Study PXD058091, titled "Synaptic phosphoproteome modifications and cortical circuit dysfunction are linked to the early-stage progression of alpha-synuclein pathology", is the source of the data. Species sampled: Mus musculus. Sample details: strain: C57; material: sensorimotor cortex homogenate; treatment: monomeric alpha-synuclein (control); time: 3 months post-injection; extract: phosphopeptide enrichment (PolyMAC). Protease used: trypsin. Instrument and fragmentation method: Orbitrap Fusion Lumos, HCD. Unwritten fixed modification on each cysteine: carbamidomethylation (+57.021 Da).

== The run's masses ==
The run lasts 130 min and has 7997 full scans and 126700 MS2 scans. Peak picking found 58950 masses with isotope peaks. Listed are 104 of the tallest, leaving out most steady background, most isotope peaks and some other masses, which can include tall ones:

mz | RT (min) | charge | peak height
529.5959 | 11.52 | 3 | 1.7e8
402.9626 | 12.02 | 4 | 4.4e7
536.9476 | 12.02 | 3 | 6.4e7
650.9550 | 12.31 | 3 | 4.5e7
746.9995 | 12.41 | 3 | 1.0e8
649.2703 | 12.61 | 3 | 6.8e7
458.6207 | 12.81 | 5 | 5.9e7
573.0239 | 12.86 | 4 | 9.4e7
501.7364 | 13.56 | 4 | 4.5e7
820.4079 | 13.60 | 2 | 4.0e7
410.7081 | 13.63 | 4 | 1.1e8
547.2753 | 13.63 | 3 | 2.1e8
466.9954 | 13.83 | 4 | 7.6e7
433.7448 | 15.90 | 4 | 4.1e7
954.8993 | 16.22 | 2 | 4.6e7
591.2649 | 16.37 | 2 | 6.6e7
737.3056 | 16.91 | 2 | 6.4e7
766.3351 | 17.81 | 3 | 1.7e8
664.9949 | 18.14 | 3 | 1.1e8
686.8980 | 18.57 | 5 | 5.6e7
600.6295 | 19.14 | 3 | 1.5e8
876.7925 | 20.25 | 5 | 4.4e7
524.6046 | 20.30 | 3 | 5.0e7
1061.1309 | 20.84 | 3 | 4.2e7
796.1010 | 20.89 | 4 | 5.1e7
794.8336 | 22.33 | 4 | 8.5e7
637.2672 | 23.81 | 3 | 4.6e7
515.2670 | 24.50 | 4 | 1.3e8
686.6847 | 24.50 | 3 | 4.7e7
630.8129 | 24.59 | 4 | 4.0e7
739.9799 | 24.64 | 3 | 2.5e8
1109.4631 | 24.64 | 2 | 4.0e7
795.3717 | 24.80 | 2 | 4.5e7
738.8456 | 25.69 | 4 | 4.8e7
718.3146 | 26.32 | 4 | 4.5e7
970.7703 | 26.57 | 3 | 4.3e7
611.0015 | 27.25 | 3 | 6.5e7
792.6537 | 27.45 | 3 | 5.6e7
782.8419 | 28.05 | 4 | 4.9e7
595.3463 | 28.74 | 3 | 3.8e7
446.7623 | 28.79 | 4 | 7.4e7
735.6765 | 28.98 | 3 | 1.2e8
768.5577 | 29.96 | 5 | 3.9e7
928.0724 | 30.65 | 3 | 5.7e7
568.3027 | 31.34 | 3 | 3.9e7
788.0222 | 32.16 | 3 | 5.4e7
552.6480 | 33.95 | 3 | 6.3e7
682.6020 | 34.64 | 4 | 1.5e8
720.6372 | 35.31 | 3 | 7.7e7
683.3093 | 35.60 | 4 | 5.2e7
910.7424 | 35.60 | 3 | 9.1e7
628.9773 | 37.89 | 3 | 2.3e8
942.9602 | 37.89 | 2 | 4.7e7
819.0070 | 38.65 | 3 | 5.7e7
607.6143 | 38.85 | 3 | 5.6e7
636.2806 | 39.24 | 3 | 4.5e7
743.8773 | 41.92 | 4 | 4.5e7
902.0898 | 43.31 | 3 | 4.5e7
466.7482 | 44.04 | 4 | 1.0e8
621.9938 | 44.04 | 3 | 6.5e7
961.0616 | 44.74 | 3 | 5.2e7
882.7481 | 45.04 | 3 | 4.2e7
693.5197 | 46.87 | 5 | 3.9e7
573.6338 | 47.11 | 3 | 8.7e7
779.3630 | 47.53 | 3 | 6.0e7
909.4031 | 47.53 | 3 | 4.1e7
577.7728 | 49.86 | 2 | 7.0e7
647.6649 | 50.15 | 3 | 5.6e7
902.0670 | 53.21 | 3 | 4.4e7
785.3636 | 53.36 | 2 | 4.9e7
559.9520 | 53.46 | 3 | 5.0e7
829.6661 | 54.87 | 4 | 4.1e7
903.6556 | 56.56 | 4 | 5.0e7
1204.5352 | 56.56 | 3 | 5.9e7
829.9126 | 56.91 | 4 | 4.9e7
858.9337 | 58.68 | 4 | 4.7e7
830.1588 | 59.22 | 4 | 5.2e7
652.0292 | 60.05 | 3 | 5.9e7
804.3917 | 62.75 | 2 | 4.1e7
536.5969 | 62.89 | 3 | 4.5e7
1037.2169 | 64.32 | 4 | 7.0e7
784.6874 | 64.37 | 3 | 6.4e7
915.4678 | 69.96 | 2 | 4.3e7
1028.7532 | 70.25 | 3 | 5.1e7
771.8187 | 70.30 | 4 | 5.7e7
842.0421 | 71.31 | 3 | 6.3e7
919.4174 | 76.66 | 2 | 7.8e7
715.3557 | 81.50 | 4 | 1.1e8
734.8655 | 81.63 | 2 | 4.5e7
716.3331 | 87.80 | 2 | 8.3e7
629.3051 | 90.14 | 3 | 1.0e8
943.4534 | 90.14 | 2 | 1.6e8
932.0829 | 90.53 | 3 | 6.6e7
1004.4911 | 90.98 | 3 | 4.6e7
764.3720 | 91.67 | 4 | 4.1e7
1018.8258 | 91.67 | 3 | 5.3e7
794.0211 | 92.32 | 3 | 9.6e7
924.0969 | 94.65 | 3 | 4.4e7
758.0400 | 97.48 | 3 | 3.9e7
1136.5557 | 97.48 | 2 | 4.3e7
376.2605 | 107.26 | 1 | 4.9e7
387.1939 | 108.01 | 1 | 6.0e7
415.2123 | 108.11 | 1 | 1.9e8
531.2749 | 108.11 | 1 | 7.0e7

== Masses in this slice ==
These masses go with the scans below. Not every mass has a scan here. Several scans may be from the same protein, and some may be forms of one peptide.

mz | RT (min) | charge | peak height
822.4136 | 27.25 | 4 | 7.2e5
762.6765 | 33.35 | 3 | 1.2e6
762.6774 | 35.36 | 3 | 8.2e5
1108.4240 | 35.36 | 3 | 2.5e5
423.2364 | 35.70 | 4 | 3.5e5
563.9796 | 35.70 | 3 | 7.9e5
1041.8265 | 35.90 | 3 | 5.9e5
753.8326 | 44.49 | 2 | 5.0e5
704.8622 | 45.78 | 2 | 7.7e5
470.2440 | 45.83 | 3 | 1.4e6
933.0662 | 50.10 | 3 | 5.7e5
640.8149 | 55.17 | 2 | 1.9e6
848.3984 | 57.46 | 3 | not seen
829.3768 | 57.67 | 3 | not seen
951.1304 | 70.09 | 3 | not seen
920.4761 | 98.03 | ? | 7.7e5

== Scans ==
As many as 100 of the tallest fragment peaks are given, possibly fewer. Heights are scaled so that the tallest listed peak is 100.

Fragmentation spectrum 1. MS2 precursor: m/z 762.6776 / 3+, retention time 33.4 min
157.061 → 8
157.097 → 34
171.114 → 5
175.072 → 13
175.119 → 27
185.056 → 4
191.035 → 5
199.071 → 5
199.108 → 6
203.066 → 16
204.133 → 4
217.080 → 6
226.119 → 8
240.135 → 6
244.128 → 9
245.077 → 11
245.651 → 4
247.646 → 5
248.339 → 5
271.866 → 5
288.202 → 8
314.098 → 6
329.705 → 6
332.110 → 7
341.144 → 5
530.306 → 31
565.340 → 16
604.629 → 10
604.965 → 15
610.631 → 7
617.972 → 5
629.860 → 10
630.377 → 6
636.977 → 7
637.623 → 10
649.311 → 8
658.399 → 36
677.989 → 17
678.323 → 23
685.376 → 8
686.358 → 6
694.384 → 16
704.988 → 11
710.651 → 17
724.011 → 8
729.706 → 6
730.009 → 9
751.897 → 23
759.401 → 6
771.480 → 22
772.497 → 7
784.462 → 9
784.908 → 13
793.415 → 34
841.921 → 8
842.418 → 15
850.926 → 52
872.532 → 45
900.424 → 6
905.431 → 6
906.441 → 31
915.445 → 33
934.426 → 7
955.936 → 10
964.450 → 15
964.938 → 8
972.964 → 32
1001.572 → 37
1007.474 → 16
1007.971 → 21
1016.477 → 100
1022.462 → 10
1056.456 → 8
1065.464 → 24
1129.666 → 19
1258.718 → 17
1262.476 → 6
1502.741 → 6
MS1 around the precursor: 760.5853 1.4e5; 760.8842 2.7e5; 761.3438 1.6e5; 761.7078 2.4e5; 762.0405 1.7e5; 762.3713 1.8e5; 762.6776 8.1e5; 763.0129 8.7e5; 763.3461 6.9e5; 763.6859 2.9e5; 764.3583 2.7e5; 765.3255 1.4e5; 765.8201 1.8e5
Labelled peaks:
175.119,y1
288.202,y2
530.306,y4
658.399,y5
329.705,y5²⁺
771.480,y6
872.532,y7
1001.572,y8
1129.666,y9
565.340,y9²⁺
1258.718,y10
629.860,y10²⁺
694.384,y11²⁺
751.897,y12²⁺
964.450,y15²⁺
1065.464,y17²⁺
710.651,y17³⁺
157.097,b2
244.128,b3
1056.456,b18²⁺
685.376,y11-H2O²⁺
793.415,y13-H3PO4²⁺
850.926,y14-H3PO4²⁺
915.445,y15-H3PO4²⁺
955.936,y15-NH3²⁺
972.964,y16-H3PO4²⁺
1016.477,y17-H3PO4²⁺
226.119,b3-H2O
341.144,b4-H2O
1007.474,b18-H3PO4²⁺
730.009,prec-H3PO4³⁺
175.072,SD-CO internal
185.056,SD-H2O internal
203.066,SD internal
217.080,DE-CO internal
245.077,DE internal
314.098,SDE-H2O internal
332.110,SDE internal
1007.971,b18-H3PO4²⁺ iso1
Sequences that fit: {"GVSDEDT[Phospho]DEEKETLKNQLR": 0.99}
From: Rab GTPase-activating protein 1 (Rabgap1, A2AWA9)

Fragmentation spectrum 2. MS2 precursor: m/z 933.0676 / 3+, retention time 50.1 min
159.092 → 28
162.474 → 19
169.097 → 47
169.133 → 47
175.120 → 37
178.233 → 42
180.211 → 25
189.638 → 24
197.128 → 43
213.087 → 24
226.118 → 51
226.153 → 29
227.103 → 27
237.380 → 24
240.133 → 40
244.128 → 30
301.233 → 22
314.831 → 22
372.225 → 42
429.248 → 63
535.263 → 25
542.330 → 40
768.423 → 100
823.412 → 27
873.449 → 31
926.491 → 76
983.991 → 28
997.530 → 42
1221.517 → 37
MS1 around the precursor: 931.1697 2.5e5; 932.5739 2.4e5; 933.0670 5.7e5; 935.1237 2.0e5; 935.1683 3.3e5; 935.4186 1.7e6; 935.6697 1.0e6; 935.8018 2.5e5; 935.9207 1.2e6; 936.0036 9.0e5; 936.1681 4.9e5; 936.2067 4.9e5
Labelled peaks:
372.225,y3
429.248,y4
542.330,y5
768.423,y7
926.491,y9
997.530,y10
244.128,b2
226.118,b2-H2O
227.103,b2-NH3
159.092,Imm-W
Sequences that fit: {"DKWS[Phospho]TDQEDGSDQDLAGTPELGPQK": 0.40, "DKWST[Phospho]DQEDGSDQDLAGTPELGPQK": 0.30, "DKWSTDQEDGS[Phospho]DQDLAGTPELGPQK": 0.20}
From: Protein cordon-bleu (Cobl, Q5NBX1)

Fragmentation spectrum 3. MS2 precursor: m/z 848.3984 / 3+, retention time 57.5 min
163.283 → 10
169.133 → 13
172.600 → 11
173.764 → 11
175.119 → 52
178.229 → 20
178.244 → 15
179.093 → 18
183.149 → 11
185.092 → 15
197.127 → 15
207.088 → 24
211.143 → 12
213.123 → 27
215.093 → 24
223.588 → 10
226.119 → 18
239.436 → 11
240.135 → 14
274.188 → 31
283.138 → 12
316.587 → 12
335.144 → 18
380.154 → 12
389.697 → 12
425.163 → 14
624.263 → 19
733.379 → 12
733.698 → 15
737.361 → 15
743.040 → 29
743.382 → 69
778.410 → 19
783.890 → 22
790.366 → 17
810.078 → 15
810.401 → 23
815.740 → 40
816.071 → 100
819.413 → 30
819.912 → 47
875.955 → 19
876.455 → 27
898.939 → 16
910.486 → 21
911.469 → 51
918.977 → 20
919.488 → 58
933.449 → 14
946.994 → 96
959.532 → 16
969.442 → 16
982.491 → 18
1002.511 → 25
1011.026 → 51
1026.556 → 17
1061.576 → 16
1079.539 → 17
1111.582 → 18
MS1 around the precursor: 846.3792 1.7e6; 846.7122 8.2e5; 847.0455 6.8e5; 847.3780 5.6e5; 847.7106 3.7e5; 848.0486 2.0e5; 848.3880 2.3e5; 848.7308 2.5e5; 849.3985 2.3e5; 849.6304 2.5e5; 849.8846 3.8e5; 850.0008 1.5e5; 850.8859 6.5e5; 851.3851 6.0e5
Labelled peaks:
175.119,y1
274.188,y2
919.488,y9
783.890,y14²⁺
819.413,y15²⁺
875.955,y16²⁺
911.469,y17²⁺
946.994,y18²⁺
1011.026,y19²⁺
1079.539,y20²⁺
810.401,y15-H2O²⁺
1002.511,y19-NH3²⁺
425.163,b4-H3PO4
624.263,b6-H3PO4
815.740,prec-H3PO4³⁺
816.071,prec-H3PO4³⁺ iso1
819.912,y15²⁺ iso1
876.455,y16²⁺ iso1
Sequences that fit: {"S[Phospho]MSHQAAIASQRFEGTTSLGEVR": 0.65, "SMS[Phospho]HQAAIASQRFEGTTSLGEVR": 0.25}
From: Vacuolar protein sorting-associated protein 26B (Vps26b, Q8C0E2)

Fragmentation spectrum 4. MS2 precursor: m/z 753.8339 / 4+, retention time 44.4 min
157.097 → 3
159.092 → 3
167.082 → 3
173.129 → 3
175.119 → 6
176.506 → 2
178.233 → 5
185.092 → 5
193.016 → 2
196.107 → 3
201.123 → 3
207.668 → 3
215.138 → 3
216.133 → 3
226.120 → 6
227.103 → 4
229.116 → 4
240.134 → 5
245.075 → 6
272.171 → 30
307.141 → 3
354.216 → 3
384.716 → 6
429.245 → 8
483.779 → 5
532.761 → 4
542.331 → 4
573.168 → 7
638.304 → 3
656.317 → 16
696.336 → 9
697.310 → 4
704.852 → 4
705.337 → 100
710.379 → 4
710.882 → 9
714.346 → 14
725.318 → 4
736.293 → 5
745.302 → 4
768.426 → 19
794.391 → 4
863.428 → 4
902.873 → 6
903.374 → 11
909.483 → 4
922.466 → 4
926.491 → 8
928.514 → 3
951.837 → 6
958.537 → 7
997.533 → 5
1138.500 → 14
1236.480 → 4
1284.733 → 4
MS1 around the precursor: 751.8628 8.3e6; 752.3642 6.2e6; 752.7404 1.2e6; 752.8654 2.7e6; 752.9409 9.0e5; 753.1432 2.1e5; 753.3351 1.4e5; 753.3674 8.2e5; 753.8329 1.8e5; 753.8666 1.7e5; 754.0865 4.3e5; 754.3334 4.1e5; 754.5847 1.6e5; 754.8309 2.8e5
Labelled peaks:
429.245,y4
542.331,y5
768.426,y7
384.716,y7²⁺
926.491,y9
997.533,y10
216.133,b2
354.216,y3-H2O
902.873,b16-H3PO4²⁺
159.092,Imm-W
903.374,b16-H3PO4²⁺ iso1
Sequences that fit: {"SKDKWSTDQEDGS[Phospho]DQDLAGTPELGPQK": 0.35, "SKDKWS[Phospho]TDQEDGSDQDLAGTPELGPQK": 0.30, "S[Phospho]KDKWSTDQEDGSDQDLAGTPELGPQK": 0.15, "SKDKWST[Phospho]DQEDGSDQDLAGTPELGPQK": 0.10}
From: Protein cordon-bleu (Cobl, Q5NBX1)

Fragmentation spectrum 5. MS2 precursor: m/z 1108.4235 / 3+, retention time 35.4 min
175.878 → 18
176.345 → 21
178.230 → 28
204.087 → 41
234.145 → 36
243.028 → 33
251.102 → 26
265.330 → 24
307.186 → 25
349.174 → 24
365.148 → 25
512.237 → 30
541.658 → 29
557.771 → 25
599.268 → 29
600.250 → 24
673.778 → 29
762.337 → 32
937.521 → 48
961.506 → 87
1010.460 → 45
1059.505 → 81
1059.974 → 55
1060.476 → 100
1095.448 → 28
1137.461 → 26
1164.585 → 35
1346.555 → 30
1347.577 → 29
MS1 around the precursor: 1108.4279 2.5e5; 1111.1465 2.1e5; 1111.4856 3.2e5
Labelled peaks:
234.145,y2
349.174,y3
512.237,y4
599.268,y5
762.337,y6
1346.555,y14
673.778,y14²⁺
600.250,b6
365.148,YSN internal
Sequences that fit: {"GYGHGQGSYSSYSNSYNS[Phospho]PGGGGGSDYSYDSK isolated at M+1": 0.15, "GYGHGQGS[Phospho]YSSYSNSYNSPGGGGGSDYSYDSK isolated at M+1": 0.05, "GYGHGQGSYS[Phospho]SYSNSYNSPGGGGGSDYSYDSK isolated at M+1": 0.05, "GYGHGQGSYSS[Phospho]YSNSYNSPGGGGGSDYSYDSK isolated at M+1": 0.05}
From: Interleukin enhancer-binding factor 3 (Ilf3, Q9Z1X4), if the peptide is right

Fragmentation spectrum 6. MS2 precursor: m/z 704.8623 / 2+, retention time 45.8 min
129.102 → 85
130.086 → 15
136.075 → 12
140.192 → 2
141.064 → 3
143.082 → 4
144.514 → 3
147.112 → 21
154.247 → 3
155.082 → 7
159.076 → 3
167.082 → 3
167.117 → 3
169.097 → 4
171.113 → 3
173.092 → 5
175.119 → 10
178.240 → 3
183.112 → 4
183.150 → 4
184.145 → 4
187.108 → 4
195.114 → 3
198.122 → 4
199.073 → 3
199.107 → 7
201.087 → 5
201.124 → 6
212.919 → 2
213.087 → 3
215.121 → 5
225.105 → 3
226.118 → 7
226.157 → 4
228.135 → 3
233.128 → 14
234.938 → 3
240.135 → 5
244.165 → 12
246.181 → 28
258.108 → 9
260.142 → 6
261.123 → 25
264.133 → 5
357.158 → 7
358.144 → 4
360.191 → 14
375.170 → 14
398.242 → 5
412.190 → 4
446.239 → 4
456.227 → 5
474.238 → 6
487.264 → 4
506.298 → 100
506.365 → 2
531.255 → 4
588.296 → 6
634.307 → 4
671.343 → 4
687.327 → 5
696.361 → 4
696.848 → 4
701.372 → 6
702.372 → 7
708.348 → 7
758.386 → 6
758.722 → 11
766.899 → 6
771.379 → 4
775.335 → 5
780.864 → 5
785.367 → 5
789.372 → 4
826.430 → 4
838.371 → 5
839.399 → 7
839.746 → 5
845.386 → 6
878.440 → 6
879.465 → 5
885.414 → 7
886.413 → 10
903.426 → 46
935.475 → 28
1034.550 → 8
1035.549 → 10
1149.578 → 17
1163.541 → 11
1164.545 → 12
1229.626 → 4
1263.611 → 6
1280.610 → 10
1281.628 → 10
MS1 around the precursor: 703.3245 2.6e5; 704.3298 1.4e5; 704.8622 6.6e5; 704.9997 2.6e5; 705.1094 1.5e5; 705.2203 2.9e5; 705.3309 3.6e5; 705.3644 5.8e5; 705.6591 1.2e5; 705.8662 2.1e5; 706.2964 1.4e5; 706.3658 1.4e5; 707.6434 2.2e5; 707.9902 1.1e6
Labelled peaks:
147.112,y1
246.181,y2
506.298,y4
708.348,y6
935.475,y9
1034.550,y10
1149.578,y11
1280.610,y12
260.142,b2
375.170,b3
474.238,b4
531.255,b5
701.372,b7
903.426,b9
1163.541,b11
129.102,y1-H2O
130.086,y1-NH3
357.158,b3-H2O
358.144,b3-NH3
456.227,b4-H2O
771.379,b8-NH3
885.414,b9-H2O
446.239,a4
171.113,GL internal
183.112,LS-H2O internal
201.124,LS internal
213.087,DP internal
228.135,GGL internal
233.128,PY-CO internal
261.123,PY internal
360.191,PYV internal
136.075,Imm-Y
1035.549,y10 iso1
1164.545,b11 iso1
Sequences that fit: {"KMDVGGLSDPYVK": 0.99}
From: Synaptotagmin-1 (Syt1, P46096) (or a close relative)

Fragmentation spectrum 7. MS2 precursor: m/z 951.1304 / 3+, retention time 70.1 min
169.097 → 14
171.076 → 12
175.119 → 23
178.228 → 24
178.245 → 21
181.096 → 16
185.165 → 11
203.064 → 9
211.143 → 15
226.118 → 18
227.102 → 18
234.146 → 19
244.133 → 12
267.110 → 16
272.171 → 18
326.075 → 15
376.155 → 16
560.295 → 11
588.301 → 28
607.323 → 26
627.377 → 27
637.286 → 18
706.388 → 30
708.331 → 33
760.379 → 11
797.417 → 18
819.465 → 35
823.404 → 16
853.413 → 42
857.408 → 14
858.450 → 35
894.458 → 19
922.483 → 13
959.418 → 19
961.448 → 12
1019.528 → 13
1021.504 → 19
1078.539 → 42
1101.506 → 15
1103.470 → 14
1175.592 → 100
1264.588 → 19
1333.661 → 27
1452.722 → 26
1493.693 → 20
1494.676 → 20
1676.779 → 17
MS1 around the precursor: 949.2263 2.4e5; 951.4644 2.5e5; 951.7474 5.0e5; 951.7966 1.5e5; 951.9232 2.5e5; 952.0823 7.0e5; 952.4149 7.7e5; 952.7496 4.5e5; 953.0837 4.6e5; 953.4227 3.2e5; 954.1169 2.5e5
Labelled peaks:
175.119,y1
627.377,y5
858.450,y7
1021.504,y8
1078.539,y9
1175.592,y10
588.301,y10²⁺
1333.661,y12
1493.693,y13
607.323,b5
706.388,b6
819.465,b7
1676.779,b14
185.165,a2
169.097,AP internal
227.102,PE internal
267.110,EH internal
Sequences that fit: {"IVEHQVLMKT[Phospho]VCGTPGYCAPEILR": 0.90}
From: Calcium/calmodulin-dependent protein kinase type IV (Camk4, P08414)

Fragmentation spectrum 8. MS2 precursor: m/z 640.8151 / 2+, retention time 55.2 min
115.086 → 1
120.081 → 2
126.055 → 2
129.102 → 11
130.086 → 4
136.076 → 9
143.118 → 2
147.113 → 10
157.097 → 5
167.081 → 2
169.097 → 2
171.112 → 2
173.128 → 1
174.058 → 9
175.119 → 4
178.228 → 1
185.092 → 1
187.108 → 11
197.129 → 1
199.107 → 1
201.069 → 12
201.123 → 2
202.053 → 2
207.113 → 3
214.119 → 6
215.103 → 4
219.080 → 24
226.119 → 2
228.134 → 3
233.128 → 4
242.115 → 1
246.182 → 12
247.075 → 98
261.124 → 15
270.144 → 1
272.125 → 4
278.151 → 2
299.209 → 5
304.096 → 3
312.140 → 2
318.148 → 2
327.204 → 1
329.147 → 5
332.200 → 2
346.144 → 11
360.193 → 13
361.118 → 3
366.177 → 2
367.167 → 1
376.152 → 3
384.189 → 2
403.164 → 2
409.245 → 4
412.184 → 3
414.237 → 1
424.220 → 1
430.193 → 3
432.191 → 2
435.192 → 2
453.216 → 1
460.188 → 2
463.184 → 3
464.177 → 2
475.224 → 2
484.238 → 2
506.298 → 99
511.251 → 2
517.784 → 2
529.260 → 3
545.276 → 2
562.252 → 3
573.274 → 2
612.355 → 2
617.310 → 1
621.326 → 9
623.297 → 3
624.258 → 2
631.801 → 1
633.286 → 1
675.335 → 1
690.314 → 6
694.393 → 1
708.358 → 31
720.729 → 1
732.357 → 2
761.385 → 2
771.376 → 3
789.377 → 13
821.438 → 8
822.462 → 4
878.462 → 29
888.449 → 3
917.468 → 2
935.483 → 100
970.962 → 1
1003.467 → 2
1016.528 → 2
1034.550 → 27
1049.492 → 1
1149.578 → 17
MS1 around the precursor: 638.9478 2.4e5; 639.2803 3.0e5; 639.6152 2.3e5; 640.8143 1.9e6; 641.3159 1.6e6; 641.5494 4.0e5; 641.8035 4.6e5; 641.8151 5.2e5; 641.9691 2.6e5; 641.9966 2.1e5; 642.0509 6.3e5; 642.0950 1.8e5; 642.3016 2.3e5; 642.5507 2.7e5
Relative to scan 6, the neutral mass is about 128.09 Da lighter. Recurring here: scan 6's y1, y2, y4, y6, y9, y10 and y11. Shifted by that mass: that scan's b3 to 247.075 (b2 here), b4 to 346.144 (b3 here), b5 to 403.164 (b4 here), b7 to 573.274 (b6 here).
Labelled peaks:
147.113,y1
246.182,y2
409.245,y3
506.298,y4
621.326,y5
708.358,y6
821.438,y7
878.462,y8
935.483,y9
1034.550,y10
517.784,y10²⁺
1149.578,y11
247.075,b2
346.144,b3
403.164,b4
460.188,b5
573.274,b6
129.102,y1-H2O
130.086,y1-NH3
917.468,y9-H2O
219.080,a2
318.148,a3
432.191,a5
545.276,a6
631.801,prec-H2O²⁺
143.118,GL-CO internal
157.097,VG internal
171.112,GL internal
173.128,LS-CO internal
187.108,DV-CO internal
201.123,LS internal
214.119,VGG internal
215.103,DV internal
228.134,GGL internal
233.128,PY-CO internal
261.124,PY internal
272.125,DVG internal
327.204,VGGL internal
329.147,DVGG internal
360.193,PYV internal
376.152,DPY internal
463.184,SDPY internal
136.076,Imm-Y
Sequences that fit: {"MDVGGLSDPYVK": 0.99}
From: Synaptotagmin-1 (Syt1, P46096) (or a close relative)

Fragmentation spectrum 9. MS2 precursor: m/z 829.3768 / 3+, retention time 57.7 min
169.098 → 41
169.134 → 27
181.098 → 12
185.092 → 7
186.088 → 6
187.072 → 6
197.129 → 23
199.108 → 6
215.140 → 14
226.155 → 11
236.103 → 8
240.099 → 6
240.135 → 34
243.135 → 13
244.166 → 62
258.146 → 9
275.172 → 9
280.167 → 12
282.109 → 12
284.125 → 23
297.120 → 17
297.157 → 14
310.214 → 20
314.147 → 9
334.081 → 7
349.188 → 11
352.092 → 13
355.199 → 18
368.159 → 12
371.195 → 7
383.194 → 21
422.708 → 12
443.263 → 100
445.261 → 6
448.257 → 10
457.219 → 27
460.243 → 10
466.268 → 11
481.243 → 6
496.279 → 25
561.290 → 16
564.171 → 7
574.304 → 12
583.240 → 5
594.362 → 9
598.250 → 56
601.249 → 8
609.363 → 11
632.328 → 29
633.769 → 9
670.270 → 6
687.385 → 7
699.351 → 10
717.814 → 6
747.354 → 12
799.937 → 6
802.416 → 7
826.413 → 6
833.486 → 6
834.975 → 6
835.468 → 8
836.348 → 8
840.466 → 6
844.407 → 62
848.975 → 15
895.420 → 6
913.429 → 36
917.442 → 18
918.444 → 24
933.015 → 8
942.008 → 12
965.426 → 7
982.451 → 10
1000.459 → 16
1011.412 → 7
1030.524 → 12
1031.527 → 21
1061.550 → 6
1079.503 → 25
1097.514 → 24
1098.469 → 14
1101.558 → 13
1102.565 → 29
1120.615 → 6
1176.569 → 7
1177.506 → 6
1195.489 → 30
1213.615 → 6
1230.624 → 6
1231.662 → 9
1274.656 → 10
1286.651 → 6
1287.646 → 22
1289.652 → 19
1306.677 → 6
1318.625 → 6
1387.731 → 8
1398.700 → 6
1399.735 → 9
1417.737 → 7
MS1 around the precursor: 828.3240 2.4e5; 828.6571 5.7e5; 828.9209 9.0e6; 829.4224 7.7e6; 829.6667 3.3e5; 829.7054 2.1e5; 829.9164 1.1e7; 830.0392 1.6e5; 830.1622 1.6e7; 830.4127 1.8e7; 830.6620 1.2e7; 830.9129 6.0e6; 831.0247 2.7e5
Labelled peaks: no assignments
Sequences that fit: unidentified

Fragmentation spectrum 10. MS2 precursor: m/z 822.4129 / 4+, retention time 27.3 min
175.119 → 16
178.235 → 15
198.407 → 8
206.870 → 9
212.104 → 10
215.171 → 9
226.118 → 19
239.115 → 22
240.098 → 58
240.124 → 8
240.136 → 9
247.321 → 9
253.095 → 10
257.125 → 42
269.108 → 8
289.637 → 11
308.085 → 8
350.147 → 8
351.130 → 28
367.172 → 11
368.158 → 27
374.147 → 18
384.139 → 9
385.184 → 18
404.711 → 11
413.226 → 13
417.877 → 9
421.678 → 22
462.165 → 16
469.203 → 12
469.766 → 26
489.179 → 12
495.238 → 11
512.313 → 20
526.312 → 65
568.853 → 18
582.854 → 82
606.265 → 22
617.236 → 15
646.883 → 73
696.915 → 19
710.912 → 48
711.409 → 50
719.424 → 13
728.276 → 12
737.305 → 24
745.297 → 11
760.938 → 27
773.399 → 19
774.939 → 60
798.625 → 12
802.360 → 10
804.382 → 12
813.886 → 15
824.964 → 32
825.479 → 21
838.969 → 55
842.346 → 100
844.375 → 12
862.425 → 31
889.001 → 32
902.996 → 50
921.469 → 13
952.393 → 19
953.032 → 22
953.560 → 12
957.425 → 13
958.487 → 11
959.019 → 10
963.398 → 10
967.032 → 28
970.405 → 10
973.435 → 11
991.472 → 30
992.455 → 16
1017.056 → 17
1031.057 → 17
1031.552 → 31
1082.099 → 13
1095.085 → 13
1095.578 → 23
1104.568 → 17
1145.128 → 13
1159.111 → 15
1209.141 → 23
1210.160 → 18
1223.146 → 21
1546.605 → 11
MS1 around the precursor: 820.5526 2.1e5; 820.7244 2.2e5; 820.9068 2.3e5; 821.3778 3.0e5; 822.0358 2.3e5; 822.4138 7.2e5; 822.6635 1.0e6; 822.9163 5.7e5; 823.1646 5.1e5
Labelled peaks:
374.147,y3
489.179,y4
617.236,y5
745.297,y6
842.346,y7
421.678,y7²⁺
970.405,y8
413.226,b6²⁺
469.766,b7²⁺
526.312,b8²⁺
582.854,b9²⁺
646.883,b10²⁺
710.912,b11²⁺
774.939,b12²⁺
838.969,b13²⁺
902.996,b14²⁺
967.032,b15²⁺
1031.057,b16²⁺
1095.085,b17²⁺
1159.111,b18²⁺
1223.146,b19²⁺
728.276,y6-NH3
952.393,y8-H2O
404.711,b6-NH3²⁺
226.118,QP internal
253.095,N[Deamidated]H internal
257.125,QQ internal
269.108,HM internal
385.184,QQQ internal
469.203,PQQN[Deamidated] internal
606.265,PQQN[Deamidated]H internal
737.305,PQQN[Deamidated]HM internal
711.409,b11²⁺ iso1
1031.552,b16²⁺ iso1
1095.578,b17²⁺ iso1
Sequences that fit: {"RRQQQQLLIQQQQQQQQQQPQQN[Deamidated]HMS": 0.95}
From: Protein lin-7 homolog A (Lin7a, Q8JZS0)

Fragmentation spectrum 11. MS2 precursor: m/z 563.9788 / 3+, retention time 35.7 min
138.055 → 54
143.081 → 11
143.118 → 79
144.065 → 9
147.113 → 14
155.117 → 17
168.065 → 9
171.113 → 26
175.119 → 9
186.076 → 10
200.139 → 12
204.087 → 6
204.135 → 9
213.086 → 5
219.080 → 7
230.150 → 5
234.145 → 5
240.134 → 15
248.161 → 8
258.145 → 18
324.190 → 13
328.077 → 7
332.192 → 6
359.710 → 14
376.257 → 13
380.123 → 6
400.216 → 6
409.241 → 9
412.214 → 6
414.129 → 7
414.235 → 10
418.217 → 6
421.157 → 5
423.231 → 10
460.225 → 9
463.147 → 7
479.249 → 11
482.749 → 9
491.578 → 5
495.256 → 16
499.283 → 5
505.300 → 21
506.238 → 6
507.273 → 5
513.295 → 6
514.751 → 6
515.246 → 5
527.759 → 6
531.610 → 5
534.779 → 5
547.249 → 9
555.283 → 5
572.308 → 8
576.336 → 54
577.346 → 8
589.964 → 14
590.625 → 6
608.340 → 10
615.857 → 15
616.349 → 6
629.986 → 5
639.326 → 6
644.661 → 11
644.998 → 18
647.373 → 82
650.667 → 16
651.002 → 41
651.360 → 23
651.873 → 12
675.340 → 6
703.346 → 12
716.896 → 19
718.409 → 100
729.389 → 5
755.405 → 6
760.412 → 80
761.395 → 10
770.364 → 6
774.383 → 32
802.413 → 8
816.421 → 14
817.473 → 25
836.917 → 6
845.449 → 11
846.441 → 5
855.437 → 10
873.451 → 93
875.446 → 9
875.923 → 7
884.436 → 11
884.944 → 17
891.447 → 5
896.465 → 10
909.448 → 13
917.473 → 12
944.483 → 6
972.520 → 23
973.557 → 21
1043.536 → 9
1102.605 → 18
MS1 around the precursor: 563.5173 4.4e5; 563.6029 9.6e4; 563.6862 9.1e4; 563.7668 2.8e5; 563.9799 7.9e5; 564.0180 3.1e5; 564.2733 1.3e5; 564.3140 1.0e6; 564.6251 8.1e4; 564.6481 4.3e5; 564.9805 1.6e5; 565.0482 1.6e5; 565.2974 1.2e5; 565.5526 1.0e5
Labelled peaks:
147.113,y1
248.161,y2
376.257,y3
505.300,y4
576.336,y5
647.373,y6
324.190,y6²⁺
718.409,y7
359.710,y7²⁺
817.473,y8
409.241,y8²⁺
973.557,y10
1102.605,y11
615.857,y12²⁺
716.896,y14²⁺
760.412,y15²⁺
171.113,b2
258.145,b3
460.225,b5
774.383,b8
873.451,b9
972.520,b10
240.134,b3-H2O
855.437,b9-H2O
143.118,a2
230.150,a3
143.081,AA internal
200.139,AK internal
219.080,SM internal
400.216,AAEK internal
414.235,KEGV internal
Sequences that fit: {"GLSMAKEGVVAAAEKTK": 0.99}
From: Beta-synuclein (Sncb, Q91ZZ3)

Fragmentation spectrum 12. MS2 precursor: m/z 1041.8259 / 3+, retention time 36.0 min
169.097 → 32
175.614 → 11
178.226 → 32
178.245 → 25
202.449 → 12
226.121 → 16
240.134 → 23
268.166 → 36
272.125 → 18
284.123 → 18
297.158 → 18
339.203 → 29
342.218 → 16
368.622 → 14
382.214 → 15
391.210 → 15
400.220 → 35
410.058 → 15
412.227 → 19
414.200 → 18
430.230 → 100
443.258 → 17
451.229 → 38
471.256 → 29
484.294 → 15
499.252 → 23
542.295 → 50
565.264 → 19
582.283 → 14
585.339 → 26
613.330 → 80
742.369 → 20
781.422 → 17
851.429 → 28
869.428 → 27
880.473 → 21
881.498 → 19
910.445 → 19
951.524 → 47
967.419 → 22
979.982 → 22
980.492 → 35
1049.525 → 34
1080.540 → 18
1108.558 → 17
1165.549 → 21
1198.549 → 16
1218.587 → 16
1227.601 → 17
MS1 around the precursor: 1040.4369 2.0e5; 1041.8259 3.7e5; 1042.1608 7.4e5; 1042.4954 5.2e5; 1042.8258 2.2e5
Labelled peaks:
430.230,y4
967.419,y9
400.220,b4
471.256,b5
542.295,b6
613.330,b7
781.422,b9
391.210,b9²⁺
951.524,b11
979.982,b21²⁺
412.227,y4-H2O
499.252,y5-H3PO4
869.428,y9-H3PO4
1198.549,y24-H2O²⁺
382.214,b4-H2O
443.258,a5
585.339,a7
169.097,AP internal
226.121,QP internal
240.134,AAP internal
268.166,PAV internal
272.125,AEA internal
284.123,PGE internal
297.158,PAQ internal
339.203,APAV internal
451.229,PGPAQ internal
Sequences that fit: {"KAEAAAAPAVAPGPAQPGHVS[Phospho]PTPATTS[Phospho]PGEK": 0.75, "KAEAAAAPAVAPGPAQPGHVSPT[Phospho]PATTS[Phospho]PGEK": 0.10}
From: Numb-like protein (Numbl, O08919)

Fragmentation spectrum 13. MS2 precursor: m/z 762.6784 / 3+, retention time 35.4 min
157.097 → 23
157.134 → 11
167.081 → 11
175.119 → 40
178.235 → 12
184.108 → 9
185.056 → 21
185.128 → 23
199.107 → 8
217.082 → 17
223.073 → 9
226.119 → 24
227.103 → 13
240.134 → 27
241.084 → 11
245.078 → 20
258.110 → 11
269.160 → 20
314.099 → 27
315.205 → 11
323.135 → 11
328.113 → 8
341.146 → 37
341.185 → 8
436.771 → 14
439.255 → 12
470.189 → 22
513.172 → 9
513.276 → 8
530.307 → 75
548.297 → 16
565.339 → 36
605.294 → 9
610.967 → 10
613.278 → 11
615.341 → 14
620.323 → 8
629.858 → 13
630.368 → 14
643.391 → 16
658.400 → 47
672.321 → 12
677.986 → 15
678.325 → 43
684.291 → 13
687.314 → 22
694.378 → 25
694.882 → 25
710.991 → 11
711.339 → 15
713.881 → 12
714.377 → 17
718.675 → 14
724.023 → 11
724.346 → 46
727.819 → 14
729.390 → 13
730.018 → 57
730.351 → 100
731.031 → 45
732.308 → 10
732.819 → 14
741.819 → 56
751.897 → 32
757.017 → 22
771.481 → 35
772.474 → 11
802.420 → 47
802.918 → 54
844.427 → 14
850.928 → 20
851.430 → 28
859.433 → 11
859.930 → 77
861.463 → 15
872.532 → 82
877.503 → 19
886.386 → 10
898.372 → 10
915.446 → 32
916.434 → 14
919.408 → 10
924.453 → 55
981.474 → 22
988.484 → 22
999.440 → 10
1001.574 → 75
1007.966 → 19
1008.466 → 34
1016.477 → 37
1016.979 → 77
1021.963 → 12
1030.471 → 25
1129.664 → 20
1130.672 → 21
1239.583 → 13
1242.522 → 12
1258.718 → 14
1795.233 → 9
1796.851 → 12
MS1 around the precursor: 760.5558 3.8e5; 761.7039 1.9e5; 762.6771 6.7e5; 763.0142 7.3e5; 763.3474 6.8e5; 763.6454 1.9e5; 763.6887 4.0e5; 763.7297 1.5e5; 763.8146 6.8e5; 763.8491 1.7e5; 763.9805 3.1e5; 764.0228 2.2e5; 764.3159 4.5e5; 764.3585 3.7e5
The same precursor as scan 1, but 2 min later. A modification may sit on another residue here, which would move the fragments between the two sites. Recurring here: that scan's y7, y8, y9, y9²⁺, y10, y10²⁺, y11²⁺ and y12²⁺.
Labelled peaks:
175.119,y1
530.307,y4
658.400,y5
771.481,y6
872.532,y7
436.771,y7²⁺
1001.574,y8
1129.664,y9
565.339,y9²⁺
1258.718,y10
629.858,y10²⁺
694.378,y11²⁺
751.897,y12²⁺
802.420,y13²⁺
859.930,y14²⁺
924.453,y15²⁺
157.097,b2
513.276,y4-NH3
850.928,y14-H2O²⁺
915.446,y15-H2O²⁺
1016.477,y17-H3PO4²⁺
226.119,b3-H3PO4
341.146,b4-H3PO4
470.189,b5-H3PO4
730.018,prec-H3PO4³⁺
217.082,DT internal
245.078,DE internal
694.882,y11²⁺ iso1
730.351,prec-H3PO4³⁺ iso1
802.918,y13²⁺ iso1
851.430,y14-H2O²⁺ iso1
1016.979,y17-H3PO4²⁺ iso1
1130.672,y9 iso1
Sequences that fit: {"GVS[Phospho]DEDTDEEKETLKNQLR": 0.99}
From: Rab GTPase-activating protein 1 (Rabgap1, A2AWA9)

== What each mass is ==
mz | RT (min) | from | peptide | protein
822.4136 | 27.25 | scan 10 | RRQQQQLLIQQQQQQQQQQPQQN[Deamidated]HMS | Lin7a
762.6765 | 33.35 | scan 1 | GVSDEDT[Phospho]DEEKETLKNQLR | Rabgap1
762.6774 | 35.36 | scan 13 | GVS[Phospho]DEDTDEEKETLKNQLR | Rabgap1
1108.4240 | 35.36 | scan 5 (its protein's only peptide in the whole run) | GYGHGQGSYSSYSNSYNS[Phospho]PGGGGGSDYSYDSK isolated at M+1 (only a guess) | Ilf3, if the peptide is right (rests on one peptide)
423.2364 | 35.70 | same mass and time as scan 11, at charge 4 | GLSMAKEGVVAAAEKTK | Sncb
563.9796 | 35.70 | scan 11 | GLSMAKEGVVAAAEKTK | Sncb
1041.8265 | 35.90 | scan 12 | KAEAAAAPAVAPGPAQPGHVS[Phospho]PTPATTS[Phospho]PGEK (site uncertain) | Numbl
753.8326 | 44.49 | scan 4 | SKDKWSTDQEDGS[Phospho]DQDLAGTPELGPQK (site uncertain) | Cobl
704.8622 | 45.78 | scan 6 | KMDVGGLSDPYVK | Syt1 (or a close relative)
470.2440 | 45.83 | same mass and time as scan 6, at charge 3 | KMDVGGLSDPYVK | Syt1 (or a close relative)
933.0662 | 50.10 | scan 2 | DKWS[Phospho]TDQEDGSDQDLAGTPELGPQK (site uncertain) | Cobl
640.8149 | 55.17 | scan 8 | MDVGGLSDPYVK | Syt1 (or a close relative)
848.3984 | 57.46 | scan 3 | S[Phospho]MSHQAAIASQRFEGTTSLGEVR (site uncertain) | Vps26b
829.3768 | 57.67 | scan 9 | not assigned | -
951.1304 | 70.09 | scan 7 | IVEHQVLMKT[Phospho]VCGTPGYCAPEILR | Camk4
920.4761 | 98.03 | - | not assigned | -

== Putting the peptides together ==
- Scans 2 and 4: 2 peptides of Protein cordon-bleu (Cobl, Q5NBX1). These scans cover residues 503-529 of its 1337 residues.
- Scans 6 and 8: 2 peptides of Synaptotagmin-1 (Syt1, P46096). These scans cover residues 301-313 of its 421 residues. Each could also come from a close relative.